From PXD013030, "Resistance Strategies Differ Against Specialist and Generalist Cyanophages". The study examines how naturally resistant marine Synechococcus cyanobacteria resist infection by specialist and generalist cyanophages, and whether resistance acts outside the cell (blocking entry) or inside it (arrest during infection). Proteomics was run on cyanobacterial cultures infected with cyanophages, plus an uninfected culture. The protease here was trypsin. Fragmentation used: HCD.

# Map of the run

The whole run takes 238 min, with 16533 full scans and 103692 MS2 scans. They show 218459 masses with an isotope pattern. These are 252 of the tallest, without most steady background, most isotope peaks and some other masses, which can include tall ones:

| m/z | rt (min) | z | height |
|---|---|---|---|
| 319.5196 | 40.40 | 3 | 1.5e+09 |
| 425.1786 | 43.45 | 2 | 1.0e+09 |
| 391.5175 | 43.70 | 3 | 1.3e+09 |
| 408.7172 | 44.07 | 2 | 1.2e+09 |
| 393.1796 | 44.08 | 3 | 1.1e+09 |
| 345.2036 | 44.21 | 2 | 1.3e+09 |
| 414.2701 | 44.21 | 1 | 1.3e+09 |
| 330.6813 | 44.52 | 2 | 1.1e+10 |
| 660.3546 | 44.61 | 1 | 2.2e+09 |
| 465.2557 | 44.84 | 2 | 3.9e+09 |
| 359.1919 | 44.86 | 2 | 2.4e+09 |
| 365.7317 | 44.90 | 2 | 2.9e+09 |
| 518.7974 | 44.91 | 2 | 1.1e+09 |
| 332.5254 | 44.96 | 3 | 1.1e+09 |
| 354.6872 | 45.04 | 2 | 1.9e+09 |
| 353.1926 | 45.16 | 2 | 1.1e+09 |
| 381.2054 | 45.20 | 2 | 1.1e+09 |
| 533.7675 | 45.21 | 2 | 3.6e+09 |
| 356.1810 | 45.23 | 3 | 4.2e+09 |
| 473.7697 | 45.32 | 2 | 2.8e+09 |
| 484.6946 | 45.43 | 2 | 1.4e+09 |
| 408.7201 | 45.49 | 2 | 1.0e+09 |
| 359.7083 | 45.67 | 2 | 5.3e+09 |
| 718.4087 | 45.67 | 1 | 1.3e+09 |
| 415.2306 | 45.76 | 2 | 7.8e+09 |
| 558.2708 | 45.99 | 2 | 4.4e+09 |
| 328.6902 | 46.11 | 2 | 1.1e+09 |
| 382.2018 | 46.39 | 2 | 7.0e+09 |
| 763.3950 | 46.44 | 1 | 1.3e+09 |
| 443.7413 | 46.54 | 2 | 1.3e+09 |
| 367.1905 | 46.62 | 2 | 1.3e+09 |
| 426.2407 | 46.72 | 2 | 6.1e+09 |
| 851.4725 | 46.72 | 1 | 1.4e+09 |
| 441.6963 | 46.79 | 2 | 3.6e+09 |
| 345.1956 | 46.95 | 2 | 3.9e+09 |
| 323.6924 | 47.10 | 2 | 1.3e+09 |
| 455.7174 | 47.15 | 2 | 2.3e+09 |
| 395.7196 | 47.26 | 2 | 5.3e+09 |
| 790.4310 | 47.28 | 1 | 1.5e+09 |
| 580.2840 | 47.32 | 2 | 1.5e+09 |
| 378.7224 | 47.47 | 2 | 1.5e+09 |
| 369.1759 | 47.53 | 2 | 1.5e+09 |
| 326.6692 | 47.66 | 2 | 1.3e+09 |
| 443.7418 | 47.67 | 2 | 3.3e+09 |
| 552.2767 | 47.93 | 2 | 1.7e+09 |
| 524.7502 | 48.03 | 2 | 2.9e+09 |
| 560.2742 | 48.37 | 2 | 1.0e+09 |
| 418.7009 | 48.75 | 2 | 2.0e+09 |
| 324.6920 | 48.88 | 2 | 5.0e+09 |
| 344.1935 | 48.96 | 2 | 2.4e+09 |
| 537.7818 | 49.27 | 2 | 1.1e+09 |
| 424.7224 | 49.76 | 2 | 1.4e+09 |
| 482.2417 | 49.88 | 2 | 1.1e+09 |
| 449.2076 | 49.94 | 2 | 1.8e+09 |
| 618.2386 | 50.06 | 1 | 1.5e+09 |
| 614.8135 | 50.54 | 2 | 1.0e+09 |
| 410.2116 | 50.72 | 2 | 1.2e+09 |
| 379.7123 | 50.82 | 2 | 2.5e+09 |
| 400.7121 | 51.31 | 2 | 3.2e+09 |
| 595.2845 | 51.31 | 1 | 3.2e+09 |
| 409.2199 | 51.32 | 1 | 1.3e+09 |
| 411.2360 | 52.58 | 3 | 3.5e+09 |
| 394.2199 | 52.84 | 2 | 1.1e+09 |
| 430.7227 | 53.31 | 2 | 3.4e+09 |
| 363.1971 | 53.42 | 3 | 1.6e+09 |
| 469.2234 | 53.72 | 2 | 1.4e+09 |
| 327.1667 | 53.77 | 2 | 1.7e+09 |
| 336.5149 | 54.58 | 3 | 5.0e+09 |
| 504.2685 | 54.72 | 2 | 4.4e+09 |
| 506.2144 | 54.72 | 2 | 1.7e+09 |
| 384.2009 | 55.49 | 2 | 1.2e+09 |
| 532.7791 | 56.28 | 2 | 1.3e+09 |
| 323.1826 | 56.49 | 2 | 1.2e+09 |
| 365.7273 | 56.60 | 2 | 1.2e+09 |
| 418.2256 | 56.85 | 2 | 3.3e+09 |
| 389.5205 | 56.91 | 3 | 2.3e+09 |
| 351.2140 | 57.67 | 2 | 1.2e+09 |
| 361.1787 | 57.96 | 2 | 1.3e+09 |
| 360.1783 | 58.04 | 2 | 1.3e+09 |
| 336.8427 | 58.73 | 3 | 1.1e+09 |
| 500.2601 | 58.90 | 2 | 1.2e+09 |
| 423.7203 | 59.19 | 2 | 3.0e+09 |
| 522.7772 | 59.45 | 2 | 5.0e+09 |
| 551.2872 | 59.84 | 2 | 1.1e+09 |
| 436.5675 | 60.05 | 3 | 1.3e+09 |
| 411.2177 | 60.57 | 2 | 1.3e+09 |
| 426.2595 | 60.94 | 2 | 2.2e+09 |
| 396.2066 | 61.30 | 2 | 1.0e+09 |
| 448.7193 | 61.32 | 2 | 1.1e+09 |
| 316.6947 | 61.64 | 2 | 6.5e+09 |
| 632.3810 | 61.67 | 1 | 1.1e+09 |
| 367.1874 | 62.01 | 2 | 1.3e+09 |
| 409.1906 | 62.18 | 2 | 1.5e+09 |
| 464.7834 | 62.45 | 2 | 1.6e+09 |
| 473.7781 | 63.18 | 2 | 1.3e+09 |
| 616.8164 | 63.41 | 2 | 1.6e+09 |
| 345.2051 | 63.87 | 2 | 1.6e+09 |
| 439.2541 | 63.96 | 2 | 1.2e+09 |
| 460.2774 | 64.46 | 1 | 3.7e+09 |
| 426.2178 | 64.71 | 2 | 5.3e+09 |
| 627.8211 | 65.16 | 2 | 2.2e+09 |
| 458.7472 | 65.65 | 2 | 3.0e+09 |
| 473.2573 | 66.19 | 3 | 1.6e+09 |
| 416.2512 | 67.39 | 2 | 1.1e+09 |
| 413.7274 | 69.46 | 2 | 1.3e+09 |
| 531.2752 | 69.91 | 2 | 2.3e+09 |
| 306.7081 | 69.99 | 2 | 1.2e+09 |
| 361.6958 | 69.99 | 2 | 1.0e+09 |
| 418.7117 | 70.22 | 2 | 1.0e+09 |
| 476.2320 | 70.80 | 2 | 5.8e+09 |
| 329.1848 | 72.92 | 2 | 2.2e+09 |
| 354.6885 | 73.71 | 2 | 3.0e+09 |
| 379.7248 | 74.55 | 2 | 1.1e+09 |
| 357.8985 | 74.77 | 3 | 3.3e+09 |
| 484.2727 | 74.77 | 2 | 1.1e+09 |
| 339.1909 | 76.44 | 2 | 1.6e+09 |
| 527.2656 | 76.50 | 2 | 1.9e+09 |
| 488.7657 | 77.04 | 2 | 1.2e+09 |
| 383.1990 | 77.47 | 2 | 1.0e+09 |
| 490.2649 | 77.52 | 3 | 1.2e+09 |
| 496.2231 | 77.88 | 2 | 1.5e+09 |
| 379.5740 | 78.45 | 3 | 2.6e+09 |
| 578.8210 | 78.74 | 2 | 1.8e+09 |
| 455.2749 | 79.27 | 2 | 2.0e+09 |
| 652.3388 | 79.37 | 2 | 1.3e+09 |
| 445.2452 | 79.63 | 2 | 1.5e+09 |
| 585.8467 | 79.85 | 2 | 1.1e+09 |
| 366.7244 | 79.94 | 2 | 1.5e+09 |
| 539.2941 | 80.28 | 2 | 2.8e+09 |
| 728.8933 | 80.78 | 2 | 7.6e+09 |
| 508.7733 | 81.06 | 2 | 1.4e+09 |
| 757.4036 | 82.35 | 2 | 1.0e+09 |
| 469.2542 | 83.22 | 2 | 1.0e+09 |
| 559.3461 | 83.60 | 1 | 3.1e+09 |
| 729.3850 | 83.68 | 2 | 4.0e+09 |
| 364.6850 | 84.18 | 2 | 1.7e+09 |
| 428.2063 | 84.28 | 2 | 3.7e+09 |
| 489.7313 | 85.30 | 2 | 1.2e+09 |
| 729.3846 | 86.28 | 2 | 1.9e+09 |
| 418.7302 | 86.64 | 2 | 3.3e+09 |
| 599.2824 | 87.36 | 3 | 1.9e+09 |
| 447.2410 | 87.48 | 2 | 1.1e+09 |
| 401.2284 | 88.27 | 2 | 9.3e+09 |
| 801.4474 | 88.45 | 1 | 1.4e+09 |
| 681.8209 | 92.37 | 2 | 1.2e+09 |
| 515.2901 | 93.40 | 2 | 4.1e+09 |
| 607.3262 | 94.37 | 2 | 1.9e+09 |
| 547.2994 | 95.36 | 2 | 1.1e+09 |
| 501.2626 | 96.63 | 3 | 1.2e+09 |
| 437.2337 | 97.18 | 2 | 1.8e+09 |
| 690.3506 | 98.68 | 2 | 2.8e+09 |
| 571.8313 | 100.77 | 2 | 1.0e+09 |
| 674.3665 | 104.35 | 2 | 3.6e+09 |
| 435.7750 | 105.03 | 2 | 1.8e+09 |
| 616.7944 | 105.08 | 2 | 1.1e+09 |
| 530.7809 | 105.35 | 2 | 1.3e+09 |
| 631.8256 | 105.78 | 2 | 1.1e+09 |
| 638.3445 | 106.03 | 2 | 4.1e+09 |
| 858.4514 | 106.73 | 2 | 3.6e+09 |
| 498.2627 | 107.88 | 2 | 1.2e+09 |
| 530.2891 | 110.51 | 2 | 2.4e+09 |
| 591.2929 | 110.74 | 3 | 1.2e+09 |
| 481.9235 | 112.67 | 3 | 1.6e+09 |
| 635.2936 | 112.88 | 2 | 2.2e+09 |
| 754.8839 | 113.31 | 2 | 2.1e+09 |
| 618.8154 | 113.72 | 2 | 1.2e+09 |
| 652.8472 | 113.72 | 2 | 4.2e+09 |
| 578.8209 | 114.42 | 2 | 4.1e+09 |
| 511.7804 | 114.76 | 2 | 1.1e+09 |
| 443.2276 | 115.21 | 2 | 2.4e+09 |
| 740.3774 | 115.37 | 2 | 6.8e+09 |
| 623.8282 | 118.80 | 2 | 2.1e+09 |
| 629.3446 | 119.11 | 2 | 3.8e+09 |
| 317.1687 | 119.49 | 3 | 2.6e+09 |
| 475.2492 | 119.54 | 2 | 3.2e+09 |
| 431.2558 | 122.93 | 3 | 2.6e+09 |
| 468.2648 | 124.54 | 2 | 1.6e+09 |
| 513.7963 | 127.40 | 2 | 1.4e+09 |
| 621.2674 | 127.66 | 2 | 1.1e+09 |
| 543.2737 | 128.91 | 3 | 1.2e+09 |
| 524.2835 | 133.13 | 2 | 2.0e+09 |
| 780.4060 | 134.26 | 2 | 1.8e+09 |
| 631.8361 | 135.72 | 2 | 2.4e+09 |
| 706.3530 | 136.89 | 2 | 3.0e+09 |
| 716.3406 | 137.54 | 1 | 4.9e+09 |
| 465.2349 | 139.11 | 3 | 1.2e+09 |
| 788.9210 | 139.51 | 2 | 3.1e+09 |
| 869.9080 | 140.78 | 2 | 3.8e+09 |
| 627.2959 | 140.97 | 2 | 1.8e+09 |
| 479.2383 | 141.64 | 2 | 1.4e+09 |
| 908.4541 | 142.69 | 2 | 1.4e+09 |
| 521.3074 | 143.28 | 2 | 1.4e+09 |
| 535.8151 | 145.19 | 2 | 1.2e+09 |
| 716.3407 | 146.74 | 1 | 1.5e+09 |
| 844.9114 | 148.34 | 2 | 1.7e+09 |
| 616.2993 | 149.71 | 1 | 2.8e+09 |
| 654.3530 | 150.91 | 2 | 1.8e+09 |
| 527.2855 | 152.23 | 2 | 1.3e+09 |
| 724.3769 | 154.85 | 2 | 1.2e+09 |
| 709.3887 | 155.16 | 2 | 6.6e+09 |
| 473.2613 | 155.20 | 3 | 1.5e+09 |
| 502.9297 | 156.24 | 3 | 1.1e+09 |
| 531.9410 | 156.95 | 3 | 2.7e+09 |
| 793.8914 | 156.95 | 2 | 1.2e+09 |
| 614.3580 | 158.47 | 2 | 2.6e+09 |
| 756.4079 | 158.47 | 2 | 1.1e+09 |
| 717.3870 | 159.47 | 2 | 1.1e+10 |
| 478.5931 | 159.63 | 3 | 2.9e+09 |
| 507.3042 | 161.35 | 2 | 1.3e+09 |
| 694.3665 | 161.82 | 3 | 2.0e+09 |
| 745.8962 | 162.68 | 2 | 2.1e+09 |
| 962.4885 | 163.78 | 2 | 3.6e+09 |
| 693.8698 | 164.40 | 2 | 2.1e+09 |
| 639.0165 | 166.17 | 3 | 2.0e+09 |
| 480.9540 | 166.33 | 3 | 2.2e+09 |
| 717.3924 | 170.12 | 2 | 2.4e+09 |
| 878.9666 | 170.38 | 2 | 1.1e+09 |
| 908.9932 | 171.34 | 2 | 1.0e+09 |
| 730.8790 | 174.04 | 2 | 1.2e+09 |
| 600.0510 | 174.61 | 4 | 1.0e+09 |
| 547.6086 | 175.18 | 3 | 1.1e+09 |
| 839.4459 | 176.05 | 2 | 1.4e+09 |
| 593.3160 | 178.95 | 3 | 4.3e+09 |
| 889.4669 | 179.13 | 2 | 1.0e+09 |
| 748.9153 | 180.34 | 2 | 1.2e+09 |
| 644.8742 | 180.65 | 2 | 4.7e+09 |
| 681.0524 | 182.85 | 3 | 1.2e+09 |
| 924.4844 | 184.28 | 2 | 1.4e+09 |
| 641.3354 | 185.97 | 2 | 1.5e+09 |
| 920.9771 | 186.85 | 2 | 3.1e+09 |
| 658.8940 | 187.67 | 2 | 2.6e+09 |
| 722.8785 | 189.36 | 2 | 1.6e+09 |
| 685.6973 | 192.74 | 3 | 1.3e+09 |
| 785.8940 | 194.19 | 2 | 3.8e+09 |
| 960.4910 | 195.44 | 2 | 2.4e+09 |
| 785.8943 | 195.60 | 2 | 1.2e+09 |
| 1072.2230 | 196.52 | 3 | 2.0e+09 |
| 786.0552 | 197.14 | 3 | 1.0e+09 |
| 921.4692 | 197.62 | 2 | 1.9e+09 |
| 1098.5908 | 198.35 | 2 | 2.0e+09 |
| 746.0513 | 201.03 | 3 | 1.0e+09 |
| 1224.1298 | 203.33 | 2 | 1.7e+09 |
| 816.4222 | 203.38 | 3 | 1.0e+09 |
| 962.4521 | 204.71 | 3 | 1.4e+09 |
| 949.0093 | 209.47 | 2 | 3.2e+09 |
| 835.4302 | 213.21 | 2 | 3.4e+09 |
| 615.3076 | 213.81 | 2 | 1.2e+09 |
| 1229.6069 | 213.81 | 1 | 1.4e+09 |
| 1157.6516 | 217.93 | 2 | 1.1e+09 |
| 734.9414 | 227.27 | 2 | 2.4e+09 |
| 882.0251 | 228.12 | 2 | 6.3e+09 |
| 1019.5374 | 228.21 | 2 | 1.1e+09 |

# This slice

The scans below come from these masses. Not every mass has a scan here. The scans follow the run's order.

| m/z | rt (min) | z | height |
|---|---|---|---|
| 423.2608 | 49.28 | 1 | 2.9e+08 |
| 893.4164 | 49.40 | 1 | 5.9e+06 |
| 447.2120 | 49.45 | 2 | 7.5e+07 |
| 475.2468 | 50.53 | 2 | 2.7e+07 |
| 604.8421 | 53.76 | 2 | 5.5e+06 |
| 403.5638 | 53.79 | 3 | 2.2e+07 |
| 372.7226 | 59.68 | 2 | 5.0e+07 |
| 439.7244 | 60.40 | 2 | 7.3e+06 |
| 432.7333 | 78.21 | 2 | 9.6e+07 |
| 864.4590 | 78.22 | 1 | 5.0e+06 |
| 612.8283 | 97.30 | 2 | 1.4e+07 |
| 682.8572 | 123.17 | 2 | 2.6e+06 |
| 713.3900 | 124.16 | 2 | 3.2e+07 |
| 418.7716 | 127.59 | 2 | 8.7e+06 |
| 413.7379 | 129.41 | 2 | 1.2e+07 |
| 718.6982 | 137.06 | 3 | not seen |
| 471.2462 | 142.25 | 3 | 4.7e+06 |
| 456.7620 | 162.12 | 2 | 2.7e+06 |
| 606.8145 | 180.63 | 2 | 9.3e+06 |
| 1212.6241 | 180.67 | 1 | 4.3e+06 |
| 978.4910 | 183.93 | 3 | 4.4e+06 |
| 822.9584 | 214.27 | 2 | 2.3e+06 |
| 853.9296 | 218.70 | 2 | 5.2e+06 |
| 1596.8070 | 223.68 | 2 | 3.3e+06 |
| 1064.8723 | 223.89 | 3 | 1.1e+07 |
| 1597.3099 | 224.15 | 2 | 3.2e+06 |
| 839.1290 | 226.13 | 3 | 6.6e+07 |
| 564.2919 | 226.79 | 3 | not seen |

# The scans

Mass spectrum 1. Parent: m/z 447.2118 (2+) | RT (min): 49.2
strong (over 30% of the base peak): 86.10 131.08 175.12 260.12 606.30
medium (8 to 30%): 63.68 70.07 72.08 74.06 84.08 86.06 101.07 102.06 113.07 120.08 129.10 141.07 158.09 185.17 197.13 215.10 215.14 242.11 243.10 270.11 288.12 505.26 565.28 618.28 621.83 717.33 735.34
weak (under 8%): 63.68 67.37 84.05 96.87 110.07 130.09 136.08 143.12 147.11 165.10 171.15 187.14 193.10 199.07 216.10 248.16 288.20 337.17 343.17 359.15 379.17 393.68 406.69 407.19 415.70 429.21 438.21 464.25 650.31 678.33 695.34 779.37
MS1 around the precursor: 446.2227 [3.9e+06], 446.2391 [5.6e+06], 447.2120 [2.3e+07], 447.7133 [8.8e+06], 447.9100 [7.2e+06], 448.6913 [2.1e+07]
Rank 1: [+57.0215]-TETGC[+57.0215]LR
How sure: high, 85%
Peak labels: T immonium at 74.06, E-H2O immonium at 84.05, L/I immonium at 86.10, E immonium at 102.06, a1 at 131.08, y1-NH3 at 158.09, y1 at 175.12, a2 at 260.12, b2-H2O at 270.11, b2 at 288.12, y2 at 288.20, precursor-H2O++ at 438.21, y4 at 505.26, y5 at 606.30, y6-H2O at 717.33, y6 at 735.34

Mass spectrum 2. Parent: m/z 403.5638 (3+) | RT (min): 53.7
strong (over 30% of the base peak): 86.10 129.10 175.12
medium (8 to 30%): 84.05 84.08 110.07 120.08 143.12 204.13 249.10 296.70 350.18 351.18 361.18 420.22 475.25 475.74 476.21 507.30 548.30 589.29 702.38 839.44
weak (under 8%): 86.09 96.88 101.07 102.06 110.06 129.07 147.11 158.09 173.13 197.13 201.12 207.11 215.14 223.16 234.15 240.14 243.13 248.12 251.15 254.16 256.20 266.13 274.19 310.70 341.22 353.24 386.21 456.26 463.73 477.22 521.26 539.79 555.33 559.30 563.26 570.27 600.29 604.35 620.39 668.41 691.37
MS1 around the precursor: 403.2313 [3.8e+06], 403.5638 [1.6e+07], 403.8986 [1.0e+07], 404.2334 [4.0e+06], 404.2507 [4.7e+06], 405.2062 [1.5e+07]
Rank 1: LKQHIIDGER
How sure: very high, 99%
Peak labels: E-H2O immonium at 84.05, K-NH3 immonium at 84.08, L/I immonium at 86.10, Q immonium at 101.07, E immonium at 102.06, H immonium at 110.07, y1-NH3 at 158.09, y1 at 175.12, int. HI-CO at 223.16, int. HI at 251.15, b4++ at 254.16, int. QH at 266.13, b5++ at 310.70, y3 at 361.18, y7++ at 420.22, y8-H2O++ at 475.25, y8-NH3++ at 475.74, y4 at 476.21, b4 at 507.30, y9-NH3++ at 539.79, y9++ at 548.30, y5 at 589.29, b5 at 620.39, y6 at 702.38, y7 at 839.44

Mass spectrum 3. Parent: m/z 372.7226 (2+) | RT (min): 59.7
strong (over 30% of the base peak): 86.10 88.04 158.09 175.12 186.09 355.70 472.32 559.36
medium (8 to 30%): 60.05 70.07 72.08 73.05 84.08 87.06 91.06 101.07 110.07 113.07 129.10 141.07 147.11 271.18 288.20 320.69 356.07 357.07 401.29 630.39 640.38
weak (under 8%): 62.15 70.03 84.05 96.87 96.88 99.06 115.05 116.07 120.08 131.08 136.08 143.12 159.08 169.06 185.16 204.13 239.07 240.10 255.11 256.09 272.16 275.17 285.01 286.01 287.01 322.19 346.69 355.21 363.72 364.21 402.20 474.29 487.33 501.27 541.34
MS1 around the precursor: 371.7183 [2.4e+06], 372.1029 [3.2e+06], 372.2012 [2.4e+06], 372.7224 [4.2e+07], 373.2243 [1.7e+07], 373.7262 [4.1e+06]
Rank 1: NASAIIR
How sure: very high, 99%
Peak labels: S immonium at 60.05, L/I immonium at 86.10, a1 at 87.06, int. AS-CO at 131.08, int. AS-H2O at 141.07, a2 at 158.09, int. AS at 159.08, b2-NH3 at 169.06, y1 at 175.12, b2 at 186.09, b3-H2O at 255.11, b3-NH3 at 256.09, y2-NH3 at 271.18, int. SAI at 272.16, y2 at 288.20, precursor-H2O++ at 363.72, precursor-NH3++ at 364.21, y3 at 401.29, y4 at 472.32, y5-H2O at 541.34, y5 at 559.36, y6 at 630.39

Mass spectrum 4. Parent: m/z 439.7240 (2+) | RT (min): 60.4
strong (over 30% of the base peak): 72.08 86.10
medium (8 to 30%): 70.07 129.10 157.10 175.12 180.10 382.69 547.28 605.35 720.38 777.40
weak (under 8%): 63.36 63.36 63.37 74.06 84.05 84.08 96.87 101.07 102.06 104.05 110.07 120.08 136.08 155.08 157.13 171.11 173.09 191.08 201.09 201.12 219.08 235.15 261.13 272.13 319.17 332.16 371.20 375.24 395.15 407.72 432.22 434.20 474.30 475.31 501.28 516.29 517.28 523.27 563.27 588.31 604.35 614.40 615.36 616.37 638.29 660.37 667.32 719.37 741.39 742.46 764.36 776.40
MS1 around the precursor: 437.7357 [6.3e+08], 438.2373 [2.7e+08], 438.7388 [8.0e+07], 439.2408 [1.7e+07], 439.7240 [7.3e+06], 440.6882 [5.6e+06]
Rank 1: M[+15.9949]AIIDSGR
How sure: very high, 99%
Peak labels: L/I immonium at 86.10, M immonium at 104.05, b2-CH4SO at 155.08, y1 at 175.12, a2 at 191.08, b2 at 219.08, y3 at 319.17, b3 at 332.16, precursor-CH4SO++ at 407.72, y4 at 434.20, y5 at 547.28, y6 at 660.37

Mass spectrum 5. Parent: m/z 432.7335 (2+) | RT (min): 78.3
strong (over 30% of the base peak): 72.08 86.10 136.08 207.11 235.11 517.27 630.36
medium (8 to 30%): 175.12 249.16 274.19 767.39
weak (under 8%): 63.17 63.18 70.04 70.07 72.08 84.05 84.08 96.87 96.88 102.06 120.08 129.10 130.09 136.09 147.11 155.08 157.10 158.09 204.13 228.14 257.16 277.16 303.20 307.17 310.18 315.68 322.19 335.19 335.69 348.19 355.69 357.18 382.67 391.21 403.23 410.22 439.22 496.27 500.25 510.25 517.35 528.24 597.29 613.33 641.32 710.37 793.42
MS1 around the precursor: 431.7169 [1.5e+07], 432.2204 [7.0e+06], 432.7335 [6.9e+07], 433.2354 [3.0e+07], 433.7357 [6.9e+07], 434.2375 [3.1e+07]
Rank 1: AYLNEVR
How sure: very high, 99%
Peak labels: V immonium at 72.08, E-H2O immonium at 84.05, L/I immonium at 86.10, E immonium at 102.06, Y immonium at 136.08, y1-NH3 at 158.09, y1 at 175.12, a2 at 207.11, int. LN at 228.14, b2 at 235.11, int. YL-CO at 249.16, y2-NH3 at 257.16, y2 at 274.19, int. YL at 277.16, y5-NH3++ at 307.17, y5++ at 315.68, b3 at 348.19, int. LNE at 357.18, y3 at 403.23, y4-NH3 at 500.25, y4 at 517.27, y5-NH3 at 613.33, y5 at 630.36, y6 at 793.42

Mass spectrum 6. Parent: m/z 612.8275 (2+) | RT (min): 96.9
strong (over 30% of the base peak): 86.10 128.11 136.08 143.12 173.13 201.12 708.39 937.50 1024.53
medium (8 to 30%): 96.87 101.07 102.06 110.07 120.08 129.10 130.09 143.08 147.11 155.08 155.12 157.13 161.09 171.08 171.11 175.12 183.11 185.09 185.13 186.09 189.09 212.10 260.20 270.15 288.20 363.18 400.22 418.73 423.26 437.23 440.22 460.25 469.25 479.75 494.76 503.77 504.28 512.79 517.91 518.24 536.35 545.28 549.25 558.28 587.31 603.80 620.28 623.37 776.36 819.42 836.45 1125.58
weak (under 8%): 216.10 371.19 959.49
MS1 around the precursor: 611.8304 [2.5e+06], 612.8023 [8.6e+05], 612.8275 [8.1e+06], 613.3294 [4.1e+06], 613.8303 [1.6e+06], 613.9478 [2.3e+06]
Rank 1: VTSTQGDLYLK
How sure: very high, 99%
Peak labels: L/I immonium at 86.10, Q immonium at 101.07, y1-H2O at 129.10, y1-NH3 at 130.09, Y immonium at 136.08, y1 at 147.11, int. TS-CO at 161.09, int. TS-H2O at 171.08, a2 at 173.13, b2-H2O at 183.11, int. QG at 186.09, int. TS at 189.09, b2 at 201.12, y2 at 260.20, b3-H2O at 270.15, b4-H2O at 371.19, y7++ at 418.73, y3 at 423.26, y8-H2O++ at 460.25, y8++ at 469.25, y9-H2O++ at 503.77, y4 at 536.35, y6 at 708.39, y7-NH3 at 819.42, y7 at 836.45, y8 at 937.50, y9 at 1024.53, y10 at 1125.58

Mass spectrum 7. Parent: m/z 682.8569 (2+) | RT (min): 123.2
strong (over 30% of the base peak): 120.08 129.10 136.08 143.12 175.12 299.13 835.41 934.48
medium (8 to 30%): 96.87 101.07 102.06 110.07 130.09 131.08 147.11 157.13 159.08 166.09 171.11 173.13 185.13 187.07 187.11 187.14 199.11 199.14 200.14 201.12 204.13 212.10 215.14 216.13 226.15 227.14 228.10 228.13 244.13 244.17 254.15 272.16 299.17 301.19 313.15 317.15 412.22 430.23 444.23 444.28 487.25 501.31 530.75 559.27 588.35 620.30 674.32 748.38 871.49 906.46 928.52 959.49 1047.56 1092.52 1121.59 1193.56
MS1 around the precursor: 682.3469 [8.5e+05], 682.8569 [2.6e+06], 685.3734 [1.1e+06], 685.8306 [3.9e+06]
Rank 1: SASALVSC[+57.0215]AATVAR picked at isotope +1
How sure: very high, 99%
Peak labels: a2 at 131.08, b2 at 159.08, y1 at 175.12, b3-H2O at 228.10, int. AAT at 244.13, int. SAL-H2O at 254.15, int. SAL at 272.16, b4-H2O at 299.13, b4 at 317.15, b5-H2O at 412.22, b5 at 430.23, y7 at 748.38, y8 at 835.41, y9 at 934.48, y10 at 1047.56

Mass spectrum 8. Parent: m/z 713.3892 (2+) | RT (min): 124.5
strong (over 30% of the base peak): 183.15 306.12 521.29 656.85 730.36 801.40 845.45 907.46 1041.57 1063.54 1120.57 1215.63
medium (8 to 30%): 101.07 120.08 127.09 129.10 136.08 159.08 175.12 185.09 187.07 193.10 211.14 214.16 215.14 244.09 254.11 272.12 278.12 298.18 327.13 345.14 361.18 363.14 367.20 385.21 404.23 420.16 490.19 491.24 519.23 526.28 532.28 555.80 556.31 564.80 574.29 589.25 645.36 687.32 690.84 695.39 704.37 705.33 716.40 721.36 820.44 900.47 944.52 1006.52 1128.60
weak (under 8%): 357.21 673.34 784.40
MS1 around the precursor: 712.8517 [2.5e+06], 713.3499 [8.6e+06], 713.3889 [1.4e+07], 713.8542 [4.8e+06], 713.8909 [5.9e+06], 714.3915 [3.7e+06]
Rank 1: LPSSPVEAIQTQR
How sure: very high, 99%
Peak labels: Q immonium at 101.07, y1 at 175.12, a2 at 183.15, int. PS at 185.09, b2 at 211.14, int. PSS-H2O at 254.11, int. PSS at 272.12, b3 at 298.18, a4 at 357.21, b4-H2O at 367.20, b4 at 385.21, y3 at 404.23, y9++ at 521.29, y4 at 532.28, y10-H2O++ at 555.80, y10++ at 564.80, y5 at 645.36, y12++ at 656.85, y6 at 716.40, y7 at 845.45, y8 at 944.52, y9 at 1041.57, y10 at 1128.60, y11 at 1215.63

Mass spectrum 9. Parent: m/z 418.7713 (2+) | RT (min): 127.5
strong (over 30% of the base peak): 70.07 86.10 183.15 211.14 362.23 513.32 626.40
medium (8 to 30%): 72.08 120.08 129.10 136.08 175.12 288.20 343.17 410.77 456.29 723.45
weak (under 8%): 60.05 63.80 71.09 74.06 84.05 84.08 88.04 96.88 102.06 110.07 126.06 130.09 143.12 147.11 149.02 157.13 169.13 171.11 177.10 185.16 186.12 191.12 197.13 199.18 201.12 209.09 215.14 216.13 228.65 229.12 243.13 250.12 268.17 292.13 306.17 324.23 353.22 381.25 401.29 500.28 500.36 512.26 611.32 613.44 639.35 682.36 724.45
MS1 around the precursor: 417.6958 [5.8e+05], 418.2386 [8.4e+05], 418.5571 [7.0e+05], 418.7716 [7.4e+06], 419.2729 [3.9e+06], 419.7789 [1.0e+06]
Rank 1: LPLGPLAR
How sure: very high, 98%
Peak labels: P immonium at 70.07, L/I immonium at 86.10, int. LG-CO at 143.12, int. LG at 171.11, y1 at 175.12, a2 at 183.15, b2 at 211.14, y4++ at 228.65, int. PLG at 268.17, b3 at 324.23, y7++ at 362.23, b4 at 381.25, y4 at 456.29, y5 at 513.32, y6 at 626.40, y7 at 723.45

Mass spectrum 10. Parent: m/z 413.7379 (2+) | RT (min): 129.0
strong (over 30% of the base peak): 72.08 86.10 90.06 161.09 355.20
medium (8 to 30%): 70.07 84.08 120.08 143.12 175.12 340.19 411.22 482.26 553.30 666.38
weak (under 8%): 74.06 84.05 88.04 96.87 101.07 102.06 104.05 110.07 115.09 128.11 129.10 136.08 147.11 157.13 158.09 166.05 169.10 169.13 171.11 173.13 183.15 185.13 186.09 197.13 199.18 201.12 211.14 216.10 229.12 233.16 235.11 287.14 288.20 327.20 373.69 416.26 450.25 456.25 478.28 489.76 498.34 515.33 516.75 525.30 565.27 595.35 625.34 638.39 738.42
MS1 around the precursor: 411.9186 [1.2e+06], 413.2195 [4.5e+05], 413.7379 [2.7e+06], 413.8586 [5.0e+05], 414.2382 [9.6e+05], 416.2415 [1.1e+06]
Rank 1: APIEAALAA
How sure: moderate, 75%
Peak labels: P immonium at 70.07, E-H2O immonium at 84.05, L/I immonium at 86.10, y1 at 90.06, E immonium at 102.06, int. AL-CO at 157.13, y2 at 161.09, b2 at 169.10, int. PI-CO at 183.15, int. AL at 185.13, int. PI at 211.14, y4-H2O at 327.20, int. PIE at 340.19, b4 at 411.22, b5 at 482.26, a6 at 525.30, b6 at 553.30, int. PIEAAL at 595.35, a7 at 638.39, b7 at 666.38

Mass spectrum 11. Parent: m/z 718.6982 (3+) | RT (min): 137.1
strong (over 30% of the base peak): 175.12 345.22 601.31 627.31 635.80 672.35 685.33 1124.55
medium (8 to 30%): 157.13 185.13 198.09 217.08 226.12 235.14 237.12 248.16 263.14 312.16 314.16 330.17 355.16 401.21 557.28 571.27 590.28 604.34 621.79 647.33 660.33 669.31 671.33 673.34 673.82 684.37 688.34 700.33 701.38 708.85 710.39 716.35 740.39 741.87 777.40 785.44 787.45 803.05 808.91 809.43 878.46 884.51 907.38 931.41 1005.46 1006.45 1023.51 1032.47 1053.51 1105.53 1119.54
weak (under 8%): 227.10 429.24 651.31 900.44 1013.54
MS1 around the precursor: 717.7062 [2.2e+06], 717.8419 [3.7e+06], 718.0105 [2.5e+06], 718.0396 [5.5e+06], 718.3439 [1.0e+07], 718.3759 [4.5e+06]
Rank 1: [-17.0265]-QGQQLHLESHEVIAPMPTR
How sure: high, 90%
Peak labels: y1 at 175.12, int. LES-H2O at 312.16, int. LES at 330.17, b10++ at 571.27, y5 at 601.31, b11++ at 635.80, y6 at 672.35, b12++ at 685.33, y13++ at 740.39, b13++ at 741.87, y7 at 785.44, y14++ at 808.91, y8 at 884.51, y9 at 1013.54

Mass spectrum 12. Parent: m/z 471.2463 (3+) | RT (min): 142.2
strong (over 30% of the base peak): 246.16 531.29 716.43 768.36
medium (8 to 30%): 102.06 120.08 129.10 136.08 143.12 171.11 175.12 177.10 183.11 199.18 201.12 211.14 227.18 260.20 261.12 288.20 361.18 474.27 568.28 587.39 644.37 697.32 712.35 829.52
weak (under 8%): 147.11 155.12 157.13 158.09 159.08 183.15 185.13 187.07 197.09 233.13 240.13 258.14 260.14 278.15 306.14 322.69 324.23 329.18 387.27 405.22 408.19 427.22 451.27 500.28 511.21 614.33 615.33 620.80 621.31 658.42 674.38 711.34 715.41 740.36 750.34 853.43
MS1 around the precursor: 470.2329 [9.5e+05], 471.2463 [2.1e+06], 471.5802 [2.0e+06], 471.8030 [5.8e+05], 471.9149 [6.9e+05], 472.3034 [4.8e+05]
Rank 1: KEFYEALGLDAR
How sure: very high, 99%
Peak labels: E immonium at 102.06, F immonium at 120.08, Y immonium at 136.08, int. LG-CO at 143.12, int. AL-CO at 157.13, y1-NH3 at 158.09, int. DA-CO at 159.08, int. LG at 171.11, y1 at 175.12, int. AL at 185.13, int. DA at 187.07, b2-H2O at 240.13, y2 at 246.16, b2 at 258.14, y6++ at 322.69, y3 at 361.18, b3 at 405.22, y4 at 474.27, y5 at 531.29, b4 at 568.28, y6 at 644.37, b5 at 697.32, y7 at 715.41, b6-H2O at 750.34, b6 at 768.36

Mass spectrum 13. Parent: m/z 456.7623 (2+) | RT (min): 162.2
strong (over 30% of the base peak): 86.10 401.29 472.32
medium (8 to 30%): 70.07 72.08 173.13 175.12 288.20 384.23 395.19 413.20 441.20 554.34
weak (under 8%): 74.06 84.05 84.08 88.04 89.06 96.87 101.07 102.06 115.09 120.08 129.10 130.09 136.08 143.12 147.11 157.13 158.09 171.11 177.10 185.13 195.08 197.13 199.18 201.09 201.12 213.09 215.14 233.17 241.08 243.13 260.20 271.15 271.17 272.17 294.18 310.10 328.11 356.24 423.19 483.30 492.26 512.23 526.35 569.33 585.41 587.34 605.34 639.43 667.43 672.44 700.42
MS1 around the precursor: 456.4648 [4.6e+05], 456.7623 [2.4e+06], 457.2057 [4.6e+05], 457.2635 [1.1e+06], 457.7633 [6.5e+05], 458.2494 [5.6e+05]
Rank 1: [-17.0265]-QESLALLR
How sure: very high, 99%
Peak labels: a1 at 84.05, L/I immonium at 86.10, Q immonium at 101.07, E immonium at 102.06, int. LA-CO at 157.13, y1-NH3 at 158.09, int. SL-CO at 173.13, y1 at 175.12, int. LA at 185.13, int. SL at 201.12, a2 at 213.09, b2 at 241.08, y2 at 288.20, b3-H2O at 310.10, b3 at 328.11, y3 at 401.29, a4 at 413.20, b4-H2O at 423.19, b4 at 441.20, y4 at 472.32, b5 at 512.23, y5 at 585.41, y6 at 672.44

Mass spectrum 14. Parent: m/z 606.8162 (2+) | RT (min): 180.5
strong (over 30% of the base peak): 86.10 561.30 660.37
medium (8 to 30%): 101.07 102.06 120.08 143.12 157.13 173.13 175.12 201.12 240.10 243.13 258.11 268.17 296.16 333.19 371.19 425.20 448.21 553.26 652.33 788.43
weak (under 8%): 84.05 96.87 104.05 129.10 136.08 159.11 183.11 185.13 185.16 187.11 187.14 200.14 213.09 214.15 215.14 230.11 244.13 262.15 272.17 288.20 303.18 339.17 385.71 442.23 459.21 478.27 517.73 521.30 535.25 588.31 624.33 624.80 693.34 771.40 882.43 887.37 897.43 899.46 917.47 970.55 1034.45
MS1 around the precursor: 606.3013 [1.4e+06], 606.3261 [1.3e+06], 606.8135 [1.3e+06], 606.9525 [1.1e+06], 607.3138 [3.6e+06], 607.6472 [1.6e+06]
Rank 1: [-17.0265]-QALEQVLDASR
How sure: very high, 99%
Peak labels: a1 at 84.05, L/I immonium at 86.10, Q immonium at 101.07, E immonium at 102.06, int. AL-CO at 157.13, y1 at 175.12, int. AL at 185.13, int. LE-CO at 215.14, int. EQ-CO at 230.11, int. EQ-H2O at 240.10, int. LE at 243.13, int. EQ at 258.11, y2 at 262.15, a3 at 268.17, b3 at 296.16, y3 at 333.19, int. LEQ at 371.19, y7-H2O++ at 385.71, b4 at 425.20, int. ALEQ at 442.23, y4 at 448.21, b5-H2O at 535.25, b5 at 553.26, y5 at 561.30, a6 at 624.33, b6 at 652.33, y6 at 660.37, y7-NH3 at 771.40, y7 at 788.43, y8-H2O at 899.46, y8 at 917.47

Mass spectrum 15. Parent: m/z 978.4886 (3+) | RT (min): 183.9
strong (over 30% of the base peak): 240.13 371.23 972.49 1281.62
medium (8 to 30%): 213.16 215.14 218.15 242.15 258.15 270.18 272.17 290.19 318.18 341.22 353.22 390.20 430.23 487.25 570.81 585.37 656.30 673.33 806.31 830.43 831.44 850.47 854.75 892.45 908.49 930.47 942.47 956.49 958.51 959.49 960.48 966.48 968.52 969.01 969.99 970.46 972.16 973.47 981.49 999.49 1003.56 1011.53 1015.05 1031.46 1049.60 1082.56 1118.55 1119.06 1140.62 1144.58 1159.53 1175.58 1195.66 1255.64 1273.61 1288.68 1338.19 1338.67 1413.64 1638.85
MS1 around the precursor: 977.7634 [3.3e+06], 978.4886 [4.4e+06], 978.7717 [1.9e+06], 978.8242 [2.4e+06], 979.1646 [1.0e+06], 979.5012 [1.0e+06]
Rank 1: EKLPDNFQTAEYLQDHGFVDTIVPR picked at isotope +1
How sure: very high, 99%
Peak labels: int. IV at 213.16, int. TI at 215.14, b2-H2O at 240.13, int. LQ at 242.15, b2 at 258.15, y2 at 272.17, b3-H2O at 353.22, b3 at 371.23, y10++ at 570.81, y5 at 585.37, y14++ at 830.43, y22+++ at 854.75, y23+++ at 892.45, y16++ at 930.47, precursor-H2O+++ at 972.16, b8 at 972.49, y9 at 1003.56, y19++ at 1118.55, y10 at 1140.62, y20++ at 1175.58, y11 at 1255.64, b11 at 1273.61, b22++ at 1281.62

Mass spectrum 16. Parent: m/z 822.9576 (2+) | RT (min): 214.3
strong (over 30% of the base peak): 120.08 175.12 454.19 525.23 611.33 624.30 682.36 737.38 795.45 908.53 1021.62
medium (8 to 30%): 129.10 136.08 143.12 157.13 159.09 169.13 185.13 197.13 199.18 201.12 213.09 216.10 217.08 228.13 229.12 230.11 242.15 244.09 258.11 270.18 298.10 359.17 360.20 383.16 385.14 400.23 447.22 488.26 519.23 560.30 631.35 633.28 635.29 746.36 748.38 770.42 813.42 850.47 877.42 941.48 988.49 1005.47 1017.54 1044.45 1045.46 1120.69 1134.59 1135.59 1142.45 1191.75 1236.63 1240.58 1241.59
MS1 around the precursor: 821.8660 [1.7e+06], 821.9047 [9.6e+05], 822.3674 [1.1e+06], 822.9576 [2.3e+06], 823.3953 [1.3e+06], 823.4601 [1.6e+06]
Rank 1: [-17.0265]-QAEAAAVLLLAPNPQR
How sure: very high, 99%
Peak labels: int. LA-CO at 157.13, y1 at 175.12, int. LA at 185.13, int. AAV at 242.15, b4 at 383.16, y3 at 400.23, b5 at 454.19, b6 at 525.23, y5 at 611.33, b7 at 624.30, y6 at 682.36, b8 at 737.38, y7 at 795.45, b9 at 850.47, y8 at 908.53, y9 at 1021.62, y10 at 1120.69

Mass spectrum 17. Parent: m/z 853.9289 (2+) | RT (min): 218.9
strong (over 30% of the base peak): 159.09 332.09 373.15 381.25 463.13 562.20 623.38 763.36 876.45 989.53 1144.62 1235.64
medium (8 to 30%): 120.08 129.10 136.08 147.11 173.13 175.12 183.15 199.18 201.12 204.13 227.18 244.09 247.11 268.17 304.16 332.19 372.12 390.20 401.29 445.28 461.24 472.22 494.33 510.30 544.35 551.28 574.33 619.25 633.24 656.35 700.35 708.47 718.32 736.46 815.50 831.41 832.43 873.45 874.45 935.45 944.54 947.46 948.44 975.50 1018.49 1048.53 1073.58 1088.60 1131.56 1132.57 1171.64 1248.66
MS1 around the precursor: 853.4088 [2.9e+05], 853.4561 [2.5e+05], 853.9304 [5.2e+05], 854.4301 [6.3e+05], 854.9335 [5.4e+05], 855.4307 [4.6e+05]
Rank 1: ADWVM[+15.9949]VLLPDEFQK
How sure: very high, 99%
Peak labels: F immonium at 120.08, y1-H2O at 129.10, y1 at 147.11, W immonium at 159.09, b3 at 373.15, b4 at 472.22, y4 at 551.28, b5 at 619.25, b6 at 718.32, y6 at 763.36, b7 at 831.41, y7 at 876.45, y8 at 989.53, y9 at 1088.60, y10-CH4SO at 1171.64, y10 at 1235.64

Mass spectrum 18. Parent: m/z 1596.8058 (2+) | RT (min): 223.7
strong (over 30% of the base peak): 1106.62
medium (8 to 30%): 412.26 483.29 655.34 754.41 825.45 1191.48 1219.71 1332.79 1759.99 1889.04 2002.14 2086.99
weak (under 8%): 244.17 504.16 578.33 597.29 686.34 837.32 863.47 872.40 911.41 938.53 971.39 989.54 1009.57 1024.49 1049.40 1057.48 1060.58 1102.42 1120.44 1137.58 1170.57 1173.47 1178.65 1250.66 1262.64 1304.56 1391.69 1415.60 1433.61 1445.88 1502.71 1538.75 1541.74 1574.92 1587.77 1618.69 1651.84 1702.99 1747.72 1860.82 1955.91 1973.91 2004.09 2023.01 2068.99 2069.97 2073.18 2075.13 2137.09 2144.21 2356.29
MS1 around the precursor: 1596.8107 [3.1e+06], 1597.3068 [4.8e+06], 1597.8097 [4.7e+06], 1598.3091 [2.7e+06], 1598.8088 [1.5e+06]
Rank 1: AYVEGSDDPDAALEGQELLLPALAVGDAPAPK
How sure: very high, 99%
Peak labels: y2 at 244.17, y4 at 412.26, y5 at 483.29, int. PDAALE at 597.29, y7 at 655.34, y8 at 754.41, y9 at 825.45, b8 at 837.32, y10 at 938.53, y11 at 1009.57, b10 at 1049.40, b11-H2O at 1102.42, y12 at 1106.62, b11 at 1120.44, b12-H2O at 1173.47, y24++ at 1178.65, b12 at 1191.48, y13 at 1219.71, b13 at 1304.56, y14 at 1332.79, b14-H2O at 1415.60, b14 at 1433.61, y15 at 1445.88, y16 at 1574.92, precursor-H2O++ at 1587.77, b16 at 1618.69, y17 at 1702.99, b17 at 1747.72, y18 at 1759.99, b18 at 1860.82, y19 at 1889.04, b19-H2O at 1955.91, b19 at 1973.91, y20 at 2002.14, b20-H2O at 2068.99, b20-NH3 at 2069.97, y21 at 2073.18, b20 at 2086.99, y22 at 2144.21, y24 at 2356.29

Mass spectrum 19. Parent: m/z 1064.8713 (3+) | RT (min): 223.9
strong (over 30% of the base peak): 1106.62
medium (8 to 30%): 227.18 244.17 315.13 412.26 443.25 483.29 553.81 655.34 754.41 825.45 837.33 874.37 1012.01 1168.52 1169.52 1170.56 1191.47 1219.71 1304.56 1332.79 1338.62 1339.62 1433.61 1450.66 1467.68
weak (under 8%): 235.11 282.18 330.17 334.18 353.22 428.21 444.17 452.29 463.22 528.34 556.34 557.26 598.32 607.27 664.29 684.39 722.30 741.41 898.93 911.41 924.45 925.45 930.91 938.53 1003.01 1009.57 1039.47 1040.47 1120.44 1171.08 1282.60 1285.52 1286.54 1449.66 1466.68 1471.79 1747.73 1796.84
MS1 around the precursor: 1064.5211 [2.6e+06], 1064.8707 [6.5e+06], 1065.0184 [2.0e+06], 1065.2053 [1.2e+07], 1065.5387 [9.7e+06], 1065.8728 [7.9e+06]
Same neutral mass as scan 18, at another charge and at about the same time. Recurring here: scan 18's y7, y8, y9, y10, y11, y12, y13 and y14.
Rank 1: AYVEGSDDPDAALEGQELLLPALAVGDAPAPK
How sure: very high, 99%
Peak labels: int. LL at 227.18, b2 at 235.11, y2 at 244.17, int. LPA at 282.18, int. EGQ at 315.13, b3 at 334.18, int. PALA at 353.22, y4 at 412.26, int. LEGQ at 428.21, int. EGQE at 444.17, int. PALAV at 452.29, b4 at 463.22, y5 at 483.29, y12++ at 553.81, y6 at 598.32, b6 at 607.27, y7 at 655.34, b7 at 722.30, y8 at 754.41, y9 at 825.45, b8 at 837.33, y10 at 938.53, y11 at 1009.57, y12 at 1106.62, b11 at 1120.44, b12 at 1191.47, y13 at 1219.71, b13 at 1304.56, y14 at 1332.79, b14 at 1433.61, b17 at 1747.73

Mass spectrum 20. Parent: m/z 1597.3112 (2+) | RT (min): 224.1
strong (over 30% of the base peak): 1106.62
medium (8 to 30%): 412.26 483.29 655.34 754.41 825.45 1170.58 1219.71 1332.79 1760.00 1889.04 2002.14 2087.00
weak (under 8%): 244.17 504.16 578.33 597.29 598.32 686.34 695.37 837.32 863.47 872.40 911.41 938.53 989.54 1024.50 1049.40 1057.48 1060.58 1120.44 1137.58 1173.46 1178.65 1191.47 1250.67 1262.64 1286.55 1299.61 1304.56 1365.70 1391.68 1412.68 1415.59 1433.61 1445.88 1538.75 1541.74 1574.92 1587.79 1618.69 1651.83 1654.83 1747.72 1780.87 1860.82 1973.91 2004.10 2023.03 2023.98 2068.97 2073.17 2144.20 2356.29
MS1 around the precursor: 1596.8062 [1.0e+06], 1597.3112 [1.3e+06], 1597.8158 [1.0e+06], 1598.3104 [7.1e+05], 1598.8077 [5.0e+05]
Rank 1: AYVEGSDDPDAALEGQELLLPALAVGDAPAPK picked at isotope +1
How sure: very high, 99%
Peak labels: y2 at 244.17, y4 at 412.26, y5 at 483.29, int. PDAALE at 597.29, y6 at 598.32, y7 at 655.34, y8 at 754.41, y9 at 825.45, b8 at 837.32, y10 at 938.53, b10 at 1049.40, y12 at 1106.62, b11 at 1120.44, b12-H2O at 1173.46, y24++ at 1178.65, b12 at 1191.47, y13 at 1219.71, b13-H2O at 1286.55, b13 at 1304.56, y14 at 1332.79, y28++ at 1365.70, b14-H2O at 1415.59, b14 at 1433.61, y15 at 1445.88, y16 at 1574.92, precursor-H2O++ at 1587.79, b16 at 1618.69, b17 at 1747.72, y18 at 1760.00, b18 at 1860.82, y19 at 1889.04, b19 at 1973.91, y20 at 2002.14, b20-H2O at 2068.97, y21 at 2073.17, b20 at 2087.00, y22 at 2144.20, y24 at 2356.29

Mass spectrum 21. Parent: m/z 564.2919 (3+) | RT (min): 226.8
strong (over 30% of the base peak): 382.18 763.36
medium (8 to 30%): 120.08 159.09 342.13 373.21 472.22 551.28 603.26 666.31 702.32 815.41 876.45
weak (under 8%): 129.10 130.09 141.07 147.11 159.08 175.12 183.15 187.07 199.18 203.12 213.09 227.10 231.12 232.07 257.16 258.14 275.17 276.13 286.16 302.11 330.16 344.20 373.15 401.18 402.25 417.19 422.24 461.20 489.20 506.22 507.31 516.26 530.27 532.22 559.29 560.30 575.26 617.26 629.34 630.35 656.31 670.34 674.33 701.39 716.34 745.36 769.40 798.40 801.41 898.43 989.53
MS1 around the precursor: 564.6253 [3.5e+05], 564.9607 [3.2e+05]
Against scan 17, the neutral mass is about 15.99 Da lighter. Shared peaks include that scan's b3, b4, y1, y4, y6, y7 and y8. Moved by the same mass: that scan's b5 to 603.26, b6 to 702.32, b7 to 815.41.
Rank 1: ADWVMVLLPDEFQK
How sure: very high, 99%
Peak labels: F immonium at 120.08, y1-H2O at 129.10, y1-NH3 at 130.09, y1 at 147.11, a2 at 159.08, W immonium at 159.09, b2 at 187.07, int. VM-CO at 203.12, int. PD at 213.09, int. VM at 231.12, y2-H2O at 257.16, y2-NH3 at 258.14, y2 at 275.17, int. FQ at 276.13, int. WV at 286.16, int. DW at 302.11, int. PDE at 342.13, int. MVL at 344.20, b3 at 373.15, y6++ at 382.18, int. DWV at 401.18, int. WVM at 417.19, y3 at 422.24, b4 at 472.22, int. PDEF at 489.20, int. DWVM at 532.22, y4 at 551.28, a5 at 575.26, b5 at 603.26, int. PDEFQ at 617.26, y5 at 666.31, a6 at 674.33, b6 at 702.32, y6-H2O at 745.36, y6 at 763.36, y13-H2O++ at 801.41, b7 at 815.41, y7 at 876.45, y8 at 989.53

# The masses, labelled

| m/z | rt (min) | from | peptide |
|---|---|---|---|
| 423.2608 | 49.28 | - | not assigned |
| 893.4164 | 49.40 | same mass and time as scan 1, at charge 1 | [+57.0215]-TETGC[+57.0215]LR |
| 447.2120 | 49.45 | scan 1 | [+57.0215]-TETGC[+57.0215]LR |
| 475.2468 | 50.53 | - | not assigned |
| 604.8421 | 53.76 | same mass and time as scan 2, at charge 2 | LKQHIIDGER |
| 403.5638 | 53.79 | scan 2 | LKQHIIDGER |
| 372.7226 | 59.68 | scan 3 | NASAIIR |
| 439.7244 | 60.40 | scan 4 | M[+15.9949]AIIDSGR |
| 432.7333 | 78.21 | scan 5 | AYLNEVR |
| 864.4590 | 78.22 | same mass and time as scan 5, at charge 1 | AYLNEVR |
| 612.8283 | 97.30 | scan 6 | VTSTQGDLYLK |
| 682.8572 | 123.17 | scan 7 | SASALVSC[+57.0215]AATVAR picked at isotope +1 |
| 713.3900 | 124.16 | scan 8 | LPSSPVEAIQTQR |
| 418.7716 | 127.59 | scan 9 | LPLGPLAR |
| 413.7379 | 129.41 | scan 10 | APIEAALAA (uncertain) |
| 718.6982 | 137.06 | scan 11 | [-17.0265]-QGQQLHLESHEVIAPMPTR |
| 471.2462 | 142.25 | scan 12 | KEFYEALGLDAR |
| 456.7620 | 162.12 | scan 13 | [-17.0265]-QESLALLR |
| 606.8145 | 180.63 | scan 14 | [-17.0265]-QALEQVLDASR |
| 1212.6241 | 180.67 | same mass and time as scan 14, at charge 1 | [-17.0265]-QALEQVLDASR |
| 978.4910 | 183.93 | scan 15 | EKLPDNFQTAEYLQDHGFVDTIVPR picked at isotope +1 |
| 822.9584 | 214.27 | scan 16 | [-17.0265]-QAEAAAVLLLAPNPQR |
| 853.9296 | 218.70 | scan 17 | ADWVM[+15.9949]VLLPDEFQK |
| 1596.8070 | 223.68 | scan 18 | AYVEGSDDPDAALEGQELLLPALAVGDAPAPK |
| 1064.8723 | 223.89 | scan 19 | AYVEGSDDPDAALEGQELLLPALAVGDAPAPK |
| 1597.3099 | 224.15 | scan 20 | AYVEGSDDPDAALEGQELLLPALAVGDAPAPK picked at isotope +1 |
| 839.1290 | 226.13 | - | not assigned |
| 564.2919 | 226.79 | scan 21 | ADWVMVLLPDEFQK |